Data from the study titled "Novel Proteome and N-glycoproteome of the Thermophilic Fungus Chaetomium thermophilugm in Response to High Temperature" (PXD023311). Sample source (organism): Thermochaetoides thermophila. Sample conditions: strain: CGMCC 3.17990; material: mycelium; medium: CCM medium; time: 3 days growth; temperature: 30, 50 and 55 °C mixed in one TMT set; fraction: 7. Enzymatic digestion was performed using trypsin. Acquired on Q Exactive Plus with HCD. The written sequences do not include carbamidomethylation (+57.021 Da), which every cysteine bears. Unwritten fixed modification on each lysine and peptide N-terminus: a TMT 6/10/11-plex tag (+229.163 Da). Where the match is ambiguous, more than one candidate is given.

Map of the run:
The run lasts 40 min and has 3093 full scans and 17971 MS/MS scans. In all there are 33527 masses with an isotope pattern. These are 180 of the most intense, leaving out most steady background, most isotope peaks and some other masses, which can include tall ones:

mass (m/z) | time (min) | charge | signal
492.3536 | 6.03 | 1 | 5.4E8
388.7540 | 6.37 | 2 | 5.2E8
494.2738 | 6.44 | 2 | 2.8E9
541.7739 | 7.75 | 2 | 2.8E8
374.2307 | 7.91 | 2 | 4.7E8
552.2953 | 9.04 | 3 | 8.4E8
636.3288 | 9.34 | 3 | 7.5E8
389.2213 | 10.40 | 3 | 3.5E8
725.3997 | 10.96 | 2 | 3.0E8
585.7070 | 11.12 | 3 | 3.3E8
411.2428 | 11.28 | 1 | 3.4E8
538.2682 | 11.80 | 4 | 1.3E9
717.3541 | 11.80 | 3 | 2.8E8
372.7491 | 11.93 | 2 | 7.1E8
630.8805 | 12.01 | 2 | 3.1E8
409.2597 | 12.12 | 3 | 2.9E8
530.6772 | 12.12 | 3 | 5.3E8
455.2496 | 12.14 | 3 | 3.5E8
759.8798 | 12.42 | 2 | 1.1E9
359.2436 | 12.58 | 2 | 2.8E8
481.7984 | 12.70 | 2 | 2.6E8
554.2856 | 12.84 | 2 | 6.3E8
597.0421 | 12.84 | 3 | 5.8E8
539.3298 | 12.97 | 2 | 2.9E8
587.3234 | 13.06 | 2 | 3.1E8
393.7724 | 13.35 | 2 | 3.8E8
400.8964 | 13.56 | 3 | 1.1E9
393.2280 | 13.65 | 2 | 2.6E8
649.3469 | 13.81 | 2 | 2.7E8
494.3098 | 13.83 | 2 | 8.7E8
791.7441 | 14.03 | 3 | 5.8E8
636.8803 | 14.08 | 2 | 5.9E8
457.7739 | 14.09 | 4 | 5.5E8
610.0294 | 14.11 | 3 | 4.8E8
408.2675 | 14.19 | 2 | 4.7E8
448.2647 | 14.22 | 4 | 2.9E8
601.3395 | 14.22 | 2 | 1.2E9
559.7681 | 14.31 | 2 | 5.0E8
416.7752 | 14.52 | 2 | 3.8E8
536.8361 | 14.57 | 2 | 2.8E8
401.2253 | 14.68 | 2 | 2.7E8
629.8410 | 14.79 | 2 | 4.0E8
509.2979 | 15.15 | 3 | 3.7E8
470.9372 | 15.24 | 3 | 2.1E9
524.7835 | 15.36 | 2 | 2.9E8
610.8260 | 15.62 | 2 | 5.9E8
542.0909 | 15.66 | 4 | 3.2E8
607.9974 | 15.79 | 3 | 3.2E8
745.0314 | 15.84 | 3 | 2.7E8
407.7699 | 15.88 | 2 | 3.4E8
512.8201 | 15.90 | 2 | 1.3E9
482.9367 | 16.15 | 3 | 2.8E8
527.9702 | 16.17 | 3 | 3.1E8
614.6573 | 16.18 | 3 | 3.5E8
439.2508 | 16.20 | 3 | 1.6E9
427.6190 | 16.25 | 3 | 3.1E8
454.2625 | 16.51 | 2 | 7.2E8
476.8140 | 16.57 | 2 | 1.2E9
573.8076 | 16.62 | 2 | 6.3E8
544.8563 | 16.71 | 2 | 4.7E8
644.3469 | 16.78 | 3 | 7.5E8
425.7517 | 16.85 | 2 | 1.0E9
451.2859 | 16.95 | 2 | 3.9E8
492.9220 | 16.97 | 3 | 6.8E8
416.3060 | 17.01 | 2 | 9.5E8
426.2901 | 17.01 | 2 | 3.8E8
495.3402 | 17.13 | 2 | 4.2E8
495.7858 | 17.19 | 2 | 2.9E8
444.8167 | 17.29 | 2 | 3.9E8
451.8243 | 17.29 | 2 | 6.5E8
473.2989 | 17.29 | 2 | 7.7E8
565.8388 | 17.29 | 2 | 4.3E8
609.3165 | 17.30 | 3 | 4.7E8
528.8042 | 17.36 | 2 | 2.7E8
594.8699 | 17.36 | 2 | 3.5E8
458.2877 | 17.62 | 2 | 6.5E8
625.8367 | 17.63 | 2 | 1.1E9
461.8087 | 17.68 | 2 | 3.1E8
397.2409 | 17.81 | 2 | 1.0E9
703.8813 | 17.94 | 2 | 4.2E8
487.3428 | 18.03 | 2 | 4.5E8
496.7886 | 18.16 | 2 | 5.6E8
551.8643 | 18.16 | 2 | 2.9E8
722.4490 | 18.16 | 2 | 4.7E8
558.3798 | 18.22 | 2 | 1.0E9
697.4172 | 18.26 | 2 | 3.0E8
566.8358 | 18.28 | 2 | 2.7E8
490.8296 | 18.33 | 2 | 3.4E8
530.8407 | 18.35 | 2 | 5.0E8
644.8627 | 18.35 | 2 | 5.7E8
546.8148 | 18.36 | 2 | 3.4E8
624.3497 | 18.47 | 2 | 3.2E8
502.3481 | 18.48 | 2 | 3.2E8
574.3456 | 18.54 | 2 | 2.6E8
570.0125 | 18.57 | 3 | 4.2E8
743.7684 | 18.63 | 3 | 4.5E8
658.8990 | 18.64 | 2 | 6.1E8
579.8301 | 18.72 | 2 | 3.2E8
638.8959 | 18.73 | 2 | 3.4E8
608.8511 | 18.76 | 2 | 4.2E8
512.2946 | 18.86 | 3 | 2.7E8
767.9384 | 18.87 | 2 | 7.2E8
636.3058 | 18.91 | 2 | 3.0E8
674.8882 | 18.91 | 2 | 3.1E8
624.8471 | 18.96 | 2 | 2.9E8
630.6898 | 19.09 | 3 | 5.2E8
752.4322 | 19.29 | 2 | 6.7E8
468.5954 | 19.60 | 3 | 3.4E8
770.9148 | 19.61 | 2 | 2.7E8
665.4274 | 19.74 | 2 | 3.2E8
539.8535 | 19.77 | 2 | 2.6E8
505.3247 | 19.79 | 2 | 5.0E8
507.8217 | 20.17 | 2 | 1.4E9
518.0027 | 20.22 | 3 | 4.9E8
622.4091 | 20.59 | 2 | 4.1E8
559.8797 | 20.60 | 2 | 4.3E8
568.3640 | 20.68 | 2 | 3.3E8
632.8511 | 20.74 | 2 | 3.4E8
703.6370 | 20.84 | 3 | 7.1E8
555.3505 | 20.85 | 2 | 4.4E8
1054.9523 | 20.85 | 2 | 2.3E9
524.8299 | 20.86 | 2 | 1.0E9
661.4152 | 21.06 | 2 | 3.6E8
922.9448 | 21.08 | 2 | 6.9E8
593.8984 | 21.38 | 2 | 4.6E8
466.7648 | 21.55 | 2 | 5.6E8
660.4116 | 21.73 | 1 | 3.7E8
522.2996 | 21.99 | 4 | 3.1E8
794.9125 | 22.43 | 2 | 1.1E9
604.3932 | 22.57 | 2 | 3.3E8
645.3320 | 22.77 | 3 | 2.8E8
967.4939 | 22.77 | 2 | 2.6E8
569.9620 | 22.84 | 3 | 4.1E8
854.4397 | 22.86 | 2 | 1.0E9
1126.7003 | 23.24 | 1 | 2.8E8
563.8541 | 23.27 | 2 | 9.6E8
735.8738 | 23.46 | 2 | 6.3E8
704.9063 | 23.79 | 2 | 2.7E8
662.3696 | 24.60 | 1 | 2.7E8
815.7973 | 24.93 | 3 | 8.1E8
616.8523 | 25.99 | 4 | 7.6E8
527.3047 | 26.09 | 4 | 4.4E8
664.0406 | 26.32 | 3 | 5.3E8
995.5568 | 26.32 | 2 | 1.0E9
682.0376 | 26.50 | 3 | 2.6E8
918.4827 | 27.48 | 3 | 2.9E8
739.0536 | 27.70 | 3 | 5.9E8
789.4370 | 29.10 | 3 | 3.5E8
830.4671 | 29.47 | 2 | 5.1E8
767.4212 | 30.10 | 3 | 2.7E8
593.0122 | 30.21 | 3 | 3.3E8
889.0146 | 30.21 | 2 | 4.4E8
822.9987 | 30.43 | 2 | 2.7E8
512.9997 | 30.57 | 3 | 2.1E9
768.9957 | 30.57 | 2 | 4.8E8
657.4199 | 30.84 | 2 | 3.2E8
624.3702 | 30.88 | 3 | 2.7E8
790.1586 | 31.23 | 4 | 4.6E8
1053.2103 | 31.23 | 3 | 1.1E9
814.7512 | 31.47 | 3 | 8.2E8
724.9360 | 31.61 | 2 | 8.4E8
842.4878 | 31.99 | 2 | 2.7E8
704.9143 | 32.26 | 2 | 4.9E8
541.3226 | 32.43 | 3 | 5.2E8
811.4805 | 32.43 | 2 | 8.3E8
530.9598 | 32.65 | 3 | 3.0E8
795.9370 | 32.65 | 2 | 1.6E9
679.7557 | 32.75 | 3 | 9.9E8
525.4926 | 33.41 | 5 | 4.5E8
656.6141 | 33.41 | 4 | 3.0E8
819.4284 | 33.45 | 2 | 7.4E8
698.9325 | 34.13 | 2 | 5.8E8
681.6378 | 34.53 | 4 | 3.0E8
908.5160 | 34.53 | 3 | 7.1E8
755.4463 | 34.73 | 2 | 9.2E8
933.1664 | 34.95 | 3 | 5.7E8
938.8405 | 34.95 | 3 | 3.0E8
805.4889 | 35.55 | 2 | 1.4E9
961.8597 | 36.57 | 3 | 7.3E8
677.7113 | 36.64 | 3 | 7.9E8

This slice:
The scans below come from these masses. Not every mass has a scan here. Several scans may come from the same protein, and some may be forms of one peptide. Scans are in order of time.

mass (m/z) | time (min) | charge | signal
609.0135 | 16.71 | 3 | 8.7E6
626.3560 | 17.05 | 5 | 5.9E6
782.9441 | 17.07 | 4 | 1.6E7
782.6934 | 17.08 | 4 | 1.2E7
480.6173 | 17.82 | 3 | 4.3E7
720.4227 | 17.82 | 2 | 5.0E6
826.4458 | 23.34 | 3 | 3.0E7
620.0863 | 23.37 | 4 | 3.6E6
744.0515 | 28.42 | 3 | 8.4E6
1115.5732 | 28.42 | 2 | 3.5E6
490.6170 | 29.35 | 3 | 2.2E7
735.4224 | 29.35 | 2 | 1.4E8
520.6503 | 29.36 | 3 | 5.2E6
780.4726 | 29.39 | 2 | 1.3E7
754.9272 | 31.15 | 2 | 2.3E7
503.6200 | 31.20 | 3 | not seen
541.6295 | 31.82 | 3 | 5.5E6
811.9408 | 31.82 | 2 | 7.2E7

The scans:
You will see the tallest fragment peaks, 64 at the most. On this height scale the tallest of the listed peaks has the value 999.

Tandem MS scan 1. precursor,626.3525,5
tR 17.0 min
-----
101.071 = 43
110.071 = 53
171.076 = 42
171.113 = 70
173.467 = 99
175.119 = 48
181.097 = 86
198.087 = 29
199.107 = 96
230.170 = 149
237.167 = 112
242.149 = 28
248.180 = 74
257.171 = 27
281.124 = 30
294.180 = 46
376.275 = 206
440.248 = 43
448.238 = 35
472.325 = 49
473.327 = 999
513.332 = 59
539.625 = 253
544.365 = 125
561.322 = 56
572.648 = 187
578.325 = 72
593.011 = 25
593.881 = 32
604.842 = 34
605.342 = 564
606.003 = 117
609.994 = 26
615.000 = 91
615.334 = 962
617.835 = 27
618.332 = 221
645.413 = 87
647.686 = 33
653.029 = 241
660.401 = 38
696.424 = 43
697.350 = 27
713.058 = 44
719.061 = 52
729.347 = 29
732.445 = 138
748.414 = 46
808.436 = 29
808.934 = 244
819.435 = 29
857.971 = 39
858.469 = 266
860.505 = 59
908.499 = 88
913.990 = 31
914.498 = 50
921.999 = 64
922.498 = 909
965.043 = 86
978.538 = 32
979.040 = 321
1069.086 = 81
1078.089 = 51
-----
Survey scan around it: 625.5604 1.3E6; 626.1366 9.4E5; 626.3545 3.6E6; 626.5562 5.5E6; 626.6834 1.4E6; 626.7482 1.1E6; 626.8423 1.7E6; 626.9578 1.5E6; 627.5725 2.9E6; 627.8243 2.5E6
Marked peaks: y1 at 376.275, y2 at 473.327, y2++ at 237.167, y3 at 544.365, y4 at 645.413, y5 at 732.445, y6 at 860.505, b10++ at 808.934, b10+++ at 539.625, b11++ at 858.469, b11+++ at 572.648, b12++ at 922.498, b12+++ at 615.334, b13++ at 979.040, b13+++ at 653.029, b15++ at 1078.089, b15+++ at 719.061, b12-NH3++ at 913.990, b15-H2O++ at 1069.086, int(PT-CO) at 171.113, int(PT-H2O) at 181.097, int(PT) at 199.107, int(QI) at 242.149, int(QIPT) at 440.248, imm(Q) at 101.071, intact tag at 230.170, b12-NH3++ iso1 at 914.498
What it could be: {"KEETRPSTNDVQIPTIQSTAPK": "90%"}

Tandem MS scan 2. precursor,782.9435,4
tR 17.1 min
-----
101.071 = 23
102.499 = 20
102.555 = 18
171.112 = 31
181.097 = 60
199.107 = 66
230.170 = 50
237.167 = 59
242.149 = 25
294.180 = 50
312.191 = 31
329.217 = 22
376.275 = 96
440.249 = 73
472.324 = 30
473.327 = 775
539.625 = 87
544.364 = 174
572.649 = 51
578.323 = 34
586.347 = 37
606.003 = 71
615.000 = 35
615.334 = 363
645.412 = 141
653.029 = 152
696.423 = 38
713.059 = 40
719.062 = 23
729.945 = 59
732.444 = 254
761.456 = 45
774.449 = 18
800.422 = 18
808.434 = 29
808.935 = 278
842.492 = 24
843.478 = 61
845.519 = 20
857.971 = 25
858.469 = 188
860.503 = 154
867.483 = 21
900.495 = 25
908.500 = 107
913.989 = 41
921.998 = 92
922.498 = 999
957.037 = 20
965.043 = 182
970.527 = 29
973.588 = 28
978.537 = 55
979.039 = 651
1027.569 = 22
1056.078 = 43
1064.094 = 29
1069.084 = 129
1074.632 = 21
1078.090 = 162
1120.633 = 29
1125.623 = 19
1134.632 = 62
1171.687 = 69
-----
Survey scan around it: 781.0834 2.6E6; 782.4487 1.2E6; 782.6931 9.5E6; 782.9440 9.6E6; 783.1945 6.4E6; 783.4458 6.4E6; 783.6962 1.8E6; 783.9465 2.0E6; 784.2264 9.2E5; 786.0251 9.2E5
Marked peaks: y1 at 376.275, y2 at 473.327, y2++ at 237.167, y3 at 544.364, y4 at 645.412, y5 at 732.444, y6 at 860.503, y7 at 973.588, y8 at 1074.632, y9 at 1171.687, y9++ at 586.347, b3 at 845.519, b10++ at 808.935, b10+++ at 539.625, b11++ at 858.469, b11+++ at 572.649, b12++ at 922.498, b12+++ at 615.334, b13++ at 979.039, b13+++ at 653.029, b14++ at 1027.569, b15++ at 1078.090, b15+++ at 719.062, b16++ at 1134.632, y6-H2O at 842.492, y6-NH3 at 843.478, b10-NH3++ at 800.422, b12-NH3++ at 913.989, b13-NH3++ at 970.527, b15-H2O++ at 1069.084, b16-H2O++ at 1125.623, int(PT-CO) at 171.112, int(PT-H2O) at 181.097, int(PT) at 199.107, int(QI) at 242.149, int(IPT-H2O) at 294.180, int(IPT) at 312.191, int(QIPT) at 440.249, imm(Q) at 101.071, intact tag at 230.170
What it could be: {"KEETRPSTNDVQIPTIQSTAPK at M+1": "99%"}

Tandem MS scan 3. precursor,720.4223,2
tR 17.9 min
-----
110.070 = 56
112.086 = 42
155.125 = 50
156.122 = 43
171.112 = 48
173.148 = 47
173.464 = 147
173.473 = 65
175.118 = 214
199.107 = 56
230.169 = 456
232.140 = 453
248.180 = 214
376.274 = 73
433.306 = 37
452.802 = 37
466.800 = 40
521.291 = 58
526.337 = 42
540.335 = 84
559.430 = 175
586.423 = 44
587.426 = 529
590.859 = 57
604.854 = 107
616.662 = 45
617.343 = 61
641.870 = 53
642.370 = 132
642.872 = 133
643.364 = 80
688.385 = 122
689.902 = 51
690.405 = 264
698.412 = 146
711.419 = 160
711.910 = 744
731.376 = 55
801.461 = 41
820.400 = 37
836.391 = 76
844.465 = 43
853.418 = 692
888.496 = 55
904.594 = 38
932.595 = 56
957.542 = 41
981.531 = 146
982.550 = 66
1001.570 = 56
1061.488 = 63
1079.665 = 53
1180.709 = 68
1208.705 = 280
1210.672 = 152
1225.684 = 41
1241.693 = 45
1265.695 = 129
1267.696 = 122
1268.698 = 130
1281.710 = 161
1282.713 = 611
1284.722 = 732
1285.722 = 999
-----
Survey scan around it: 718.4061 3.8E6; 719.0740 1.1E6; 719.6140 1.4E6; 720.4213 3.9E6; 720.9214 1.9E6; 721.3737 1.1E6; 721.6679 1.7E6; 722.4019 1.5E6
Marked peaks: y1 at 175.118, y2 at 232.140, y7 at 853.418, b1 at 587.426, b4 at 932.595, b4++ at 466.800, b5 at 1079.665, b5++ at 540.335, b6 at 1208.705, b6++ at 604.854, y7-NH3 at 836.391, a1 at 559.430, a4 at 904.594, a6 at 1180.709, precursor-H2O++ at 711.419, precursor-NH3++ at 711.910, imm(R-NH3) at 112.086, intact tag at 230.169
What it could be: {"KPTFFEGR": "95%"}

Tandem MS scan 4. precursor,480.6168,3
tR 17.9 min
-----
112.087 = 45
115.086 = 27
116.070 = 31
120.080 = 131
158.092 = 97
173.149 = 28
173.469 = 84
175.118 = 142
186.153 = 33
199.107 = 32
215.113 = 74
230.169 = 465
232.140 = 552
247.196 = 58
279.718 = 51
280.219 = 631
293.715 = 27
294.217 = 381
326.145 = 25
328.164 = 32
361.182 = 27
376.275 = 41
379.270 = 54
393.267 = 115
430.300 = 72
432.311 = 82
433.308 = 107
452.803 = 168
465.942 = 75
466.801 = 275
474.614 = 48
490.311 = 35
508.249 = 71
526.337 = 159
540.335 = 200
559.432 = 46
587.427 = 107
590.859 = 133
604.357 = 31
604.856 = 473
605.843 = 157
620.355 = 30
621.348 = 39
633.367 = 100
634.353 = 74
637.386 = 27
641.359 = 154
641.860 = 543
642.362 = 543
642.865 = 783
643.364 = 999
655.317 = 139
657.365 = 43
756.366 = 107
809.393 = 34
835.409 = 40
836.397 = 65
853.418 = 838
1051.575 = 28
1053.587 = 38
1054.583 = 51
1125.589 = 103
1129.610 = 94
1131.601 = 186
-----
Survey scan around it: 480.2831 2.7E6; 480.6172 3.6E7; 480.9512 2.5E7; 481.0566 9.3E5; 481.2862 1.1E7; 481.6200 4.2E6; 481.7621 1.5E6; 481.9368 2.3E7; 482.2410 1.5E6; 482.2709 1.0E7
Same neutral mass as scan 3, in a different charge state and at about the same time. Recurring here: that scan's b1, b4++, b5++, b6++, y1, y2 and y7.
Marked peaks: y1 at 175.118, y2 at 232.140, y3 at 361.182, y4 at 508.249, y5 at 655.317, y5++ at 328.164, y6 at 756.366, y7 at 853.418, b1 at 587.427, b1++ at 294.217, b3++ at 393.267, b4++ at 466.801, b5++ at 540.335, b6++ at 604.856, b7++ at 633.367, y1-NH3 at 158.092, y2-NH3 at 215.113, y7-H2O at 835.409, y7-NH3 at 836.397, a1 at 559.432, precursor-H2O+++ at 474.614, imm(R-NH3) at 112.087, imm(F) at 120.080, intact tag at 230.169
What it could be: {"KPTFFEGR": "99%"}

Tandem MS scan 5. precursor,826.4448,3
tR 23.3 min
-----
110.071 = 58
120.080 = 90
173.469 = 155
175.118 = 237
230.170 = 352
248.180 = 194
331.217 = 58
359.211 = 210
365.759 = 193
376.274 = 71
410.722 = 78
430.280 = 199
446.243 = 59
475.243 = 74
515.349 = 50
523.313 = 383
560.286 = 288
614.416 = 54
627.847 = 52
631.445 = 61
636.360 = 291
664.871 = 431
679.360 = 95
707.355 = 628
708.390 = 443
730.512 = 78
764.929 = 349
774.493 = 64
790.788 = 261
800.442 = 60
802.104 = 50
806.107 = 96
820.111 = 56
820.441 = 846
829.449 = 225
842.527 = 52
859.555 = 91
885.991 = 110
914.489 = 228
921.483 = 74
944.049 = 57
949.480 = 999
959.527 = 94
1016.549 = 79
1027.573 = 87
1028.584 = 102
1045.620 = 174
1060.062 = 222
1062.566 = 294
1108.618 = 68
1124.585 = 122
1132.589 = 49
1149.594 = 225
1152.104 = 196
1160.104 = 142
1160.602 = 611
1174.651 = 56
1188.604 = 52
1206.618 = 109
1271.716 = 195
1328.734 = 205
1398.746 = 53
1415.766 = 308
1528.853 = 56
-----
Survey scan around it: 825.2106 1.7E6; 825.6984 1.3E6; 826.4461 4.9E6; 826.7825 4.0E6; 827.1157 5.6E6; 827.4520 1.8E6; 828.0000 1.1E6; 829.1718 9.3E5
Marked peaks: y1 at 175.118, y3 at 631.445, y4 at 730.512, y4++ at 365.759, y5 at 859.555, y5++ at 430.280, y7 at 1045.620, y7++ at 523.313, y8 at 1174.651, y9 at 1271.716, y9++ at 636.360, y10 at 1328.734, y10++ at 664.871, y11 at 1415.766, y11++ at 708.390, y12 at 1528.853, y12++ at 764.929, y13++ at 829.449, y14++ at 885.991, y15++ at 959.527, y16++ at 1016.549, y17++ at 1060.062, b1 at 359.211, b2 at 446.243, b3 at 560.286, b4 at 707.355, b5 at 820.441, b6 at 949.480, b7 at 1062.566, b8 at 1149.594, b9 at 1206.618, b17++ at 1152.104, y2-NH3 at 515.349, y3-NH3 at 614.416, y5-NH3 at 842.527, y7-NH3 at 1028.584, y9-NH3++ at 627.847, y11-NH3 at 1398.746, b9-H2O at 1188.604, a1 at 331.217, a4 at 679.360, a6 at 921.483, imm(F) at 120.080, intact tag at 230.170
What it could be: {"ESNFLEISGPEGEEVVKR": "99%"}

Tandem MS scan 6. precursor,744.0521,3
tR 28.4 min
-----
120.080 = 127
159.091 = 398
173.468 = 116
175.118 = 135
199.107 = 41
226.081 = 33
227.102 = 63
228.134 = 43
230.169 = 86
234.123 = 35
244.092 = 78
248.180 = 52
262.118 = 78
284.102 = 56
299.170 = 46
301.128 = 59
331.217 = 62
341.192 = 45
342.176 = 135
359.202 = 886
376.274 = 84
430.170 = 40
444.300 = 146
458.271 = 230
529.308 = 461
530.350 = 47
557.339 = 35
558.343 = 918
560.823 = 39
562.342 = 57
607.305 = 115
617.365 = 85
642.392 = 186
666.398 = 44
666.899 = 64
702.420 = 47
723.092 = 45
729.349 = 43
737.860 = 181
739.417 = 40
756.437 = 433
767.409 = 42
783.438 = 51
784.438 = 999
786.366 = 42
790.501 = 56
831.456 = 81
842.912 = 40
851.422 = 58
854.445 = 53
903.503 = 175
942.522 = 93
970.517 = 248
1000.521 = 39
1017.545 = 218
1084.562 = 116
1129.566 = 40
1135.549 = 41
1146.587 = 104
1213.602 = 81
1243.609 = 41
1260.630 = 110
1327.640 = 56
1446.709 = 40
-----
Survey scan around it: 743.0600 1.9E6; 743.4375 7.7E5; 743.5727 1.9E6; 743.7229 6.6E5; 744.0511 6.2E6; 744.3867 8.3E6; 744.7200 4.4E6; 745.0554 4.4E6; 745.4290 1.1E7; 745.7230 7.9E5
Marked peaks: y1 at 175.118, y3 at 359.202, y4 at 458.271, y5 at 529.308, y6 at 642.392, y7 at 756.437, y8 at 903.503, y9 at 1017.545, y10 at 1146.587, y11 at 1260.630, y12 at 1446.709, b1 at 331.217, b2 at 444.300, b3 at 558.343, b5 at 784.438, b6 at 970.517, b7 at 1084.562, b8 at 1213.602, b9 at 1327.640, y3-H2O at 341.192, y3-NH3 at 342.176, y9-NH3 at 1000.521, y10-NH3 at 1129.566, y11-NH3 at 1243.609, b5-NH3 at 767.409, a3 at 530.350, a6 at 942.522, int(PE-CO) at 199.107, int(NE-H2O) at 226.081, int(PE) at 227.102, int(LN) at 228.134, int(NF-CO) at 234.123, int(NE) at 244.092, int(NF) at 262.118, int(NIA) at 299.170, int(WN) at 301.128, int(EWN) at 430.170, imm(F) at 120.080, imm(W) at 159.091, intact tag at 230.169
What it could be: {"TLNPEWNENFNIAVPSR": "99%"}

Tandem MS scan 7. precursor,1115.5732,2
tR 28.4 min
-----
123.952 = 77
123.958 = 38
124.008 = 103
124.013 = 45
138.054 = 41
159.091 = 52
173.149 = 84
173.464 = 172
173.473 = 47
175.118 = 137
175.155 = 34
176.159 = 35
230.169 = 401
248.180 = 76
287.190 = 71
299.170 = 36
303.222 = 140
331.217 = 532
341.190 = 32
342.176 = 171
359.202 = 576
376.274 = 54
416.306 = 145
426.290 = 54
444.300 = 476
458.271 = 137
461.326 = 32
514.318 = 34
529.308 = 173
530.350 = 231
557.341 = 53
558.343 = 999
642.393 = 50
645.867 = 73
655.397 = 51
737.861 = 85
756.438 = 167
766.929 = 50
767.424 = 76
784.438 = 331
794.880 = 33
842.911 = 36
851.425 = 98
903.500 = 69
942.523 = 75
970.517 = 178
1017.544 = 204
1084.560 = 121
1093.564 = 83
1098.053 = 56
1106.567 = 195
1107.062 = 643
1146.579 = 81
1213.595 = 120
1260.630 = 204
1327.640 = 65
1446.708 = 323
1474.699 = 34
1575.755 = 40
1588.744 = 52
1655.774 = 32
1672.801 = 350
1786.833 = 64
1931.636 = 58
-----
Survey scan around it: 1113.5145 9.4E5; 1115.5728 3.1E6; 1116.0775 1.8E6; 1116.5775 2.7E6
The same neutral mass as scan 6, in a different charge state and at about the same time. The peaks in common include scan 6's y5, y6, y7, y8, y9, y10, y11 and y12.
Marked peaks: y1 at 175.118, y3 at 359.202, y4 at 458.271, y5 at 529.308, y6 at 642.393, y7 at 756.438, y8 at 903.500, y9 at 1017.544, y10 at 1146.579, y11 at 1260.630, y12 at 1446.708, y13 at 1575.755, y14 at 1672.801, y15 at 1786.833, b1 at 331.217, b2 at 444.300, b3 at 558.343, b4 at 655.397, b5 at 784.438, b6 at 970.517, b7 at 1084.560, b8 at 1213.595, b9 at 1327.640, b10 at 1474.699, b11 at 1588.744, y3-H2O at 341.190, y3-NH3 at 342.176, y14-NH3 at 1655.774, b2-H2O at 426.290, a1 at 303.222, a2 at 416.306, a3 at 530.350, a6 at 942.523, precursor-H2O++ at 1106.567, precursor-NH3++ at 1107.062, int(NIA) at 299.170, imm(W) at 159.091, intact tag at 230.169
What it could be: {"TLNPEWNENFNIAVPSR": "99%"}

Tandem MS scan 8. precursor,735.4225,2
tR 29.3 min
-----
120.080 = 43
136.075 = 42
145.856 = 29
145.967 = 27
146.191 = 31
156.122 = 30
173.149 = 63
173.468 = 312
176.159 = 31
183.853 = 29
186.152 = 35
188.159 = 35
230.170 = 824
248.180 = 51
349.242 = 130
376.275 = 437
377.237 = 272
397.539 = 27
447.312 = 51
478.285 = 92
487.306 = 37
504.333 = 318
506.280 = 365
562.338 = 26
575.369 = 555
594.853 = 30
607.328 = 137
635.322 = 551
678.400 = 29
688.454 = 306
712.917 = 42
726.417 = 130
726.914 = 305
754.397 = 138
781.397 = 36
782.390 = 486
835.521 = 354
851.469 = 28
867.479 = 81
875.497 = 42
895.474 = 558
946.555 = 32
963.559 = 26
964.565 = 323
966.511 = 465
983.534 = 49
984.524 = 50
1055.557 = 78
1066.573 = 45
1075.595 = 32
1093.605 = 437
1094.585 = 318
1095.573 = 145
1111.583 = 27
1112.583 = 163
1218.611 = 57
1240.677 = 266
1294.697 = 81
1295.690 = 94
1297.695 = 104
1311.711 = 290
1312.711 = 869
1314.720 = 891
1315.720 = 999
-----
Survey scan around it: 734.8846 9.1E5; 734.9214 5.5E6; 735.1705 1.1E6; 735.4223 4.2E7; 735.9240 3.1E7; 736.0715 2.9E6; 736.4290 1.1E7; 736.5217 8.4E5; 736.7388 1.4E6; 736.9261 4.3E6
Marked peaks: y1 at 376.275, y2 at 504.333, y3 at 575.369, y4 at 688.454, y5 at 835.521, y6 at 964.565, y7 at 1093.605, b1 at 377.237, b2 at 506.280, b3 at 635.322, b4 at 782.390, b5 at 895.474, b6 at 966.511, y2-NH3 at 487.306, y6-H2O at 946.555, y7-H2O at 1075.595, a1 at 349.242, a2 at 478.285, a3 at 607.328, a4 at 754.397, a5 at 867.479, precursor-H2O++ at 726.417, precursor-NH3++ at 726.914, imm(F) at 120.080, intact tag at 230.170
What it could be: {"FEEFLAQK": "99%"}

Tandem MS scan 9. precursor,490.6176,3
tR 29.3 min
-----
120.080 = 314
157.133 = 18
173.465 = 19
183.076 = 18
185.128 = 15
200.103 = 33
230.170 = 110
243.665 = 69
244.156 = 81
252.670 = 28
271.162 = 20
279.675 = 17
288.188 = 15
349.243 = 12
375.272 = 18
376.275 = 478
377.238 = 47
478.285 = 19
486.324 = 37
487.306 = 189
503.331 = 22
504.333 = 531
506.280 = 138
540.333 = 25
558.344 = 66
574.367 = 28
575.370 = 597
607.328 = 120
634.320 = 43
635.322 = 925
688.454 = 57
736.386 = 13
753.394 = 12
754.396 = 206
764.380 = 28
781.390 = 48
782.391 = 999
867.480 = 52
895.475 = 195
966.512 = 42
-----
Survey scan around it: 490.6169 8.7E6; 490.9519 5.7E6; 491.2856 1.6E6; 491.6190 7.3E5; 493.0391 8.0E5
The same neutral mass as scan 8, at another charge and at about the same time. Shared peaks include scan 8's b3, b4, b5, b6, y1, y2, y3 and y4.
Marked peaks: y1 at 376.275, y2 at 504.333, y2++ at 252.670, y3 at 575.370, y3++ at 288.188, y4 at 688.454, b1 at 377.238, b2 at 506.280, b3 at 635.322, b4 at 782.391, b5 at 895.475, b6 at 966.512, y2-H2O at 486.324, y2-NH3 at 487.306, y2-NH3++ at 244.156, y3-NH3 at 558.344, y3-NH3++ at 279.675, b4-H2O at 764.380, a1 at 349.243, a2 at 478.285, a3 at 607.328, a4 at 754.396, a5 at 867.480, int(LA-CO) at 157.133, int(LA) at 185.128, int(AQ) at 200.103, imm(F) at 120.080, intact tag at 230.170
What it could be: {"FEEFLAQK": "99%"}

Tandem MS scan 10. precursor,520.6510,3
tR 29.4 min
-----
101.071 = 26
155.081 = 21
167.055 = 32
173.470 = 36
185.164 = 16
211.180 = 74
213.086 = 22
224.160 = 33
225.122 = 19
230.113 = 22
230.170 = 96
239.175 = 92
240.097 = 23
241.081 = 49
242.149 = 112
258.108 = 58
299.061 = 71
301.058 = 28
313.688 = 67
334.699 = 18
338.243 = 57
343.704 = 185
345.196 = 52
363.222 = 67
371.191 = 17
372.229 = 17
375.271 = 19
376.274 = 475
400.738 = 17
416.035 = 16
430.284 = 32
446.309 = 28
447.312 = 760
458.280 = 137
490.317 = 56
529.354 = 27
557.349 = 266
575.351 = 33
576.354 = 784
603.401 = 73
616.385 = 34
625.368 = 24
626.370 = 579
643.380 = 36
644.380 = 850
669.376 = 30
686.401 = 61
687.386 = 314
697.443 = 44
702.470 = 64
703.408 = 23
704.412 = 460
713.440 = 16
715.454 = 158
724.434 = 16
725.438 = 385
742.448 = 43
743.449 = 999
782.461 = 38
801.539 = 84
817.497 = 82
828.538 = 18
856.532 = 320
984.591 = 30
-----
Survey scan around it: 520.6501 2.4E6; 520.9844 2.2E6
Marked peaks: y1 at 376.274, y2 at 447.312, y2++ at 224.160, y3 at 576.354, y4 at 704.412, y5 at 817.497, b1 at 345.196, b2 at 458.280, b3 at 557.349, b4 at 644.380, b5 at 743.449, b6 at 856.532, b7 at 984.591, y4-H2O at 686.401, y4-NH3 at 687.386, y4-H2O++ at 343.704, y5-NH3++ at 400.738, b4-H2O at 626.370, b5-H2O at 725.438, a2 at 430.284, a3 at 529.354, a4 at 616.385, a5 at 715.454, a6 at 828.538, int(QE-CO) at 230.113, int(QE-H2O) at 240.097, int(LQ) at 242.149, int(QE) at 258.108, int(LQE) at 371.191, imm(Q) at 101.071, intact tag at 230.170
What it could be: {"DLVSVLQEAK": "99%"}

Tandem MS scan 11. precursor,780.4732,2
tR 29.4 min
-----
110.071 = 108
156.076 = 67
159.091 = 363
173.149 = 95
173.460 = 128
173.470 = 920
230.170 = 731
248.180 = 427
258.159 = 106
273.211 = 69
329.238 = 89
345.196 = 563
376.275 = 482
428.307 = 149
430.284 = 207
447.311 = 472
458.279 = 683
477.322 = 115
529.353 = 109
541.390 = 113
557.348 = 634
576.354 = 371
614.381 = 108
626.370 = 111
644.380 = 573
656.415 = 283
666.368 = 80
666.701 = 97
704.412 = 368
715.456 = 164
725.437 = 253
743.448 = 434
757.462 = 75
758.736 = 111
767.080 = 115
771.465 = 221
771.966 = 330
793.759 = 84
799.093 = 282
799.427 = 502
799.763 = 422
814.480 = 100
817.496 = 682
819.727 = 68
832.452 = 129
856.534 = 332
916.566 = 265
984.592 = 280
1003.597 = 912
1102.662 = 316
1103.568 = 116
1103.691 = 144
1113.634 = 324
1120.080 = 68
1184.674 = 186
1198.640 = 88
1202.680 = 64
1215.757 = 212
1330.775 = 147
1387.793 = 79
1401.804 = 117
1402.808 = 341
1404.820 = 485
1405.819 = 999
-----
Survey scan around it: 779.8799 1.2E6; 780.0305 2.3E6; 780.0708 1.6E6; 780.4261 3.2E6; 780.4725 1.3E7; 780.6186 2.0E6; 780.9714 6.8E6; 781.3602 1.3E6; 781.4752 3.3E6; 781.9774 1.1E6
The same neutral mass as scan 10, in a different charge state and at about the same time. Recurring here: that scan's b5, b6, b7, y1, y2, y3, y4 and y5.
Marked peaks: y1 at 376.275, y2 at 447.311, y3 at 576.354, y4 at 704.412, y5 at 817.496, y6 at 916.566, y7 at 1003.597, y8 at 1102.662, y9 at 1215.757, b1 at 345.196, b2 at 458.279, b3 at 557.348, b4 at 644.380, b5 at 743.448, b6 at 856.534, b7 at 984.592, b8 at 1113.634, b9 at 1184.674, b4-H2O at 626.370, b5-H2O at 725.437, a2 at 430.284, a3 at 529.353, a5 at 715.456, precursor-H2O++ at 771.465, precursor-NH3++ at 771.966, intact tag at 230.170
What it could be: {"DLVSVLQEAK": "99%"}

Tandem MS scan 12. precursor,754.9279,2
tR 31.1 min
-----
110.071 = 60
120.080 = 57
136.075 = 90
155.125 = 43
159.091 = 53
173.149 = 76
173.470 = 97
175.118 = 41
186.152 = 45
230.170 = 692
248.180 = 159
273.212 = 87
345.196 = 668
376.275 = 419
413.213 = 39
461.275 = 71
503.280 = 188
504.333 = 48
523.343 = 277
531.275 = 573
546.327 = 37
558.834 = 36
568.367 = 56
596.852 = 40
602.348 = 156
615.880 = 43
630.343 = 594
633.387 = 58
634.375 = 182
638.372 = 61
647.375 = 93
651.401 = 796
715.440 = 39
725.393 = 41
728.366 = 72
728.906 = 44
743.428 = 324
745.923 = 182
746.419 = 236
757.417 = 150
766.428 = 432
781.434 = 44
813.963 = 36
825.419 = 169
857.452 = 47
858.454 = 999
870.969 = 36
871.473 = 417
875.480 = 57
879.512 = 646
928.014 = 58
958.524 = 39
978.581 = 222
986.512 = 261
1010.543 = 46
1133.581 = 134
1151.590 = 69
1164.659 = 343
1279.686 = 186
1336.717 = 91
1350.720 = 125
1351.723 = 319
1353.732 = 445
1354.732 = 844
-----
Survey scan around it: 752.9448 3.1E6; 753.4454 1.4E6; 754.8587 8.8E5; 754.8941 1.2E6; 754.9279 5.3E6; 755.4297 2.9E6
Marked peaks: y1 at 376.275, y2 at 523.343, y3 at 651.401, y4 at 766.428, y5 at 879.512, y6 at 978.581, y7 at 1164.659, b1 at 345.196, b2 at 531.275, b3 at 630.343, b4 at 743.428, b5 at 858.454, b6 at 986.512, b7 at 1133.581, y3-H2O at 633.387, y3-NH3 at 634.375, a2 at 503.280, a3 at 602.348, a6 at 958.524, precursor-H2O++ at 745.923, precursor-NH3++ at 746.419, imm(F) at 120.080, imm(W) at 159.091, intact tag at 230.170
What it could be: {"DWVLDQFK": "99%"}

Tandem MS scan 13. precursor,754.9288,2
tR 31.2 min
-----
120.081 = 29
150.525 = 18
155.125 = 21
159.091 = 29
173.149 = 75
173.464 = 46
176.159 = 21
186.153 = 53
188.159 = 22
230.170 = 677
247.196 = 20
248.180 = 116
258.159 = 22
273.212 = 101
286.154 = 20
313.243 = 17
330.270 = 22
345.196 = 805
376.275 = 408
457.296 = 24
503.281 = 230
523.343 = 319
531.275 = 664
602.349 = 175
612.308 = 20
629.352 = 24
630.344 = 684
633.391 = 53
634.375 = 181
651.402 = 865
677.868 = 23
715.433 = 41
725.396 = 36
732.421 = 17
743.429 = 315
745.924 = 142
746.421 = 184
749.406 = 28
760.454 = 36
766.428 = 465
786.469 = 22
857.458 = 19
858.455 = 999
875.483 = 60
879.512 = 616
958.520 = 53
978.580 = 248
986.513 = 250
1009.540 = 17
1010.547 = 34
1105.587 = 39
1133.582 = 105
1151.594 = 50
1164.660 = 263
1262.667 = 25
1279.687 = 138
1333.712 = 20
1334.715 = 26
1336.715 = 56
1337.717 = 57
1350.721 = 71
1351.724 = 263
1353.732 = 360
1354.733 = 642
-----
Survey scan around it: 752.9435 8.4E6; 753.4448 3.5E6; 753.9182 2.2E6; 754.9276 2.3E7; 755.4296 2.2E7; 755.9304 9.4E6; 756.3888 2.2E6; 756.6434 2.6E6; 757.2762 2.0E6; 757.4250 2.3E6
The same precursor as scan 12 and at about the same time. The peaks in common include that scan's b7, y1, y2, y3, y4, y5, y6 and y7.
Marked peaks: y1 at 376.275, y2 at 523.343, y3 at 651.402, y4 at 766.428, y5 at 879.512, y6 at 978.580, y7 at 1164.660, b1 at 345.196, b2 at 531.275, b3 at 630.344, b4 at 743.429, b5 at 858.455, b6 at 986.513, b7 at 1133.582, y3-H2O at 633.391, y3-NH3 at 634.375, y4-NH3 at 749.406, a2 at 503.281, a3 at 602.349, a4 at 715.433, a6 at 958.520, a7 at 1105.587, precursor-H2O++ at 745.924, precursor-NH3++ at 746.421, int(WV-CO) at 258.159, int(WV) at 286.154, imm(F) at 120.081, imm(W) at 159.091, intact tag at 230.170
What it could be: {"DWVLDQFK": "99%"}

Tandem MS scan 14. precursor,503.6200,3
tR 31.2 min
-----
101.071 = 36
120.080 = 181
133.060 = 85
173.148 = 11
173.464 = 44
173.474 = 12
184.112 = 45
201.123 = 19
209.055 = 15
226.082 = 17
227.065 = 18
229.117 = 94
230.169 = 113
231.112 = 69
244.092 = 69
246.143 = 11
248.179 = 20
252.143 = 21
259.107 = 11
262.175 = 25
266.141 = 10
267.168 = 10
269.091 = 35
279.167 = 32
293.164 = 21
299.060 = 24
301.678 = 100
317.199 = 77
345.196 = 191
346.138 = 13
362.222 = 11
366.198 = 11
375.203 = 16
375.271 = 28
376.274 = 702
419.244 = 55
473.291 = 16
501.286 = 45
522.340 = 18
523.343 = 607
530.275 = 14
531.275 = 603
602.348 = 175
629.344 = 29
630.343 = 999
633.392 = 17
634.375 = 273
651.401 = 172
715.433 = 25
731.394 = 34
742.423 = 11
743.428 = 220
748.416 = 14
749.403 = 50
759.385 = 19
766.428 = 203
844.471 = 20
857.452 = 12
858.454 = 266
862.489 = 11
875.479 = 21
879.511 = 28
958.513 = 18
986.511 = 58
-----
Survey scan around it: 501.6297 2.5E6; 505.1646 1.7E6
The same neutral mass as scan 12, in a different charge state and at about the same time. Shared peaks include that scan's b4, b5, b6, y1, y2, y3, y4 and y5.
Marked peaks: y1 at 376.274, y2 at 523.343, y2++ at 262.175, y3 at 651.401, y4 at 766.428, y5 at 879.511, b1 at 345.196, b2 at 531.275, b3 at 630.343, b4 at 743.428, b5 at 858.454, b6 at 986.511, y3-H2O at 633.392, y3-NH3 at 634.375, y4-H2O at 748.416, y4-NH3 at 749.403, y4-NH3++ at 375.203, y5-NH3 at 862.489, a1 at 317.199, a3 at 602.348, a4 at 715.433, a6 at 958.513, int(LD-CO) at 201.123, int(LD) at 229.117, int(DQ) at 244.092, imm(Q) at 101.071, imm(F) at 120.080, intact tag at 230.169
What it could be: {"DWVLDQFK": "99%"}

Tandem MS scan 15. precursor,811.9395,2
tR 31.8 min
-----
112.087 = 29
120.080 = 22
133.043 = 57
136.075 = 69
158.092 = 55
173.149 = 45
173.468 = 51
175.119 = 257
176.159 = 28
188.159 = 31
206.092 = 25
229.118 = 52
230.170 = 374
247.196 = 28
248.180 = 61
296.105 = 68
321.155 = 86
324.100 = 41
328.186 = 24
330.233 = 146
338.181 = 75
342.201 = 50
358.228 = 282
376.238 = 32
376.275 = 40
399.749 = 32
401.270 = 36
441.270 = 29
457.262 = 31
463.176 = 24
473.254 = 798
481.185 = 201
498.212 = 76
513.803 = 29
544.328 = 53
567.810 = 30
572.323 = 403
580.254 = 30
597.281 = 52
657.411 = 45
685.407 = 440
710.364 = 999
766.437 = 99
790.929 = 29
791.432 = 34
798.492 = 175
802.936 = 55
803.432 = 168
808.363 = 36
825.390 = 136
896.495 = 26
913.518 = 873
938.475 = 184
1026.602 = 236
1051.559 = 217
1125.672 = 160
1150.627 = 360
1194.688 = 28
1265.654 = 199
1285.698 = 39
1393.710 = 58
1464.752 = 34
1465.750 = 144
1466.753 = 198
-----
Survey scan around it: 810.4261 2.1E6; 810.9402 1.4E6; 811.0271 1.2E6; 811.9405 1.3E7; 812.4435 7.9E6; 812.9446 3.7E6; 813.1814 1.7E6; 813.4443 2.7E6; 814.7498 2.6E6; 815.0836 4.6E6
Marked peaks: y1 at 175.119, y2 at 338.181, y3 at 498.212, y4 at 597.281, y5 at 710.364, y6 at 825.390, y7 at 938.475, y8 at 1051.559, y9 at 1150.627, y10 at 1265.654, b1 at 358.228, b2 at 473.254, b3 at 572.323, b4 at 685.407, b5 at 798.492, b6 at 913.518, b7 at 1026.602, b8 at 1125.672, b9 at 1285.698, y1-NH3 at 158.092, y2-NH3 at 321.155, y3-NH3 at 481.185, y4-NH3 at 580.254, y6-NH3 at 808.363, b6-NH3 at 896.495, a1 at 330.233, a3 at 544.328, a4 at 657.411, precursor-H2O++ at 802.936, precursor-NH3++ at 803.432, int(ID) at 229.118, int(CY-CO) at 296.105, int(CY) at 324.100, int(DVI) at 328.186, int(IID) at 342.201, int(DVII) at 441.270, imm(R-NH3) at 112.087, imm(C(cam)) at 133.043, imm(Y) at 136.075, intact tag at 230.170
What it could be: {"QDVIIDLVCYR": "99%"}

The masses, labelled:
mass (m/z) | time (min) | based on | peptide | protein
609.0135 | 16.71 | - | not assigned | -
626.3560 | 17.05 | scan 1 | KEETRPSTNDVQIPTIQSTAPK | Uncharacterized protein (G0S574)
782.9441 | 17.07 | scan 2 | KEETRPSTNDVQIPTIQSTAPK at M+1 | Uncharacterized protein (G0S574)
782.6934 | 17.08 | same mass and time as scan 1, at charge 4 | KEETRPSTNDVQIPTIQSTAPK | Uncharacterized protein (G0S574)
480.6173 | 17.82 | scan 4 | KPTFFEGR | Uncharacterized protein (G0S574)
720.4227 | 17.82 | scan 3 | KPTFFEGR | Uncharacterized protein (G0S574)
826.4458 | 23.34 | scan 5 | ESNFLEISGPEGEEVVKR | Uncharacterized protein (G0S574)
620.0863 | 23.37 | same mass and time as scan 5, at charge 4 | ESNFLEISGPEGEEVVKR | Uncharacterized protein (G0S574)
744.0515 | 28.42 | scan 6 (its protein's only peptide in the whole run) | TLNPEWNENFNIAVPSR | Putative lipid-binding protein (G0SC68) (rests on one peptide)
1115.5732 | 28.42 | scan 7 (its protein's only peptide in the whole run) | TLNPEWNENFNIAVPSR | Putative lipid-binding protein (G0SC68) (rests on one peptide)
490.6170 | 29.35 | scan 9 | FEEFLAQK | 2-oxoglutarate dehydrogenase, mitochondrial (G0RZ09)
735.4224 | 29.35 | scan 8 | FEEFLAQK | 2-oxoglutarate dehydrogenase, mitochondrial (G0RZ09)
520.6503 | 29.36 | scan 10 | DLVSVLQEAK | DBP2
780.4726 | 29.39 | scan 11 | DLVSVLQEAK | DBP2
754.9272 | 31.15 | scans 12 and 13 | DWVLDQFK | DBP2
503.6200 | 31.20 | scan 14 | DWVLDQFK | DBP2
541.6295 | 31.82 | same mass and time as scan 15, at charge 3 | QDVIIDLVCYR | 2-oxoglutarate dehydrogenase, mitochondrial (G0RZ09)
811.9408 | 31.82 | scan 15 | QDVIIDLVCYR | 2-oxoglutarate dehydrogenase, mitochondrial (G0RZ09)

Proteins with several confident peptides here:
- Scans 1, 2, 3, 4 and 5: 3 peptides of Uncharacterized protein (CTHT_0032500, G0S574, Chaetomium thermophilum). These scans cover residues 146-163, 282-289 and 353-374 of its 408 residues.
- Scans 8, 9 and 15: 2 peptides of 2-oxoglutarate dehydrogenase, mitochondrial (CTHT_0001270, G0RZ09, Chaetomium thermophilum). These scans cover residues 278-285 and 513-523 of its 1042 residues.
- Scans 10, 11, 12, 13 and 14: 2 peptides of ATP-dependent RNA helicase DBP2 (DBP2, G0SFM2, Chaetomium thermophilum). These scans cover residues 418-425 and 492-501 of its 556 residues.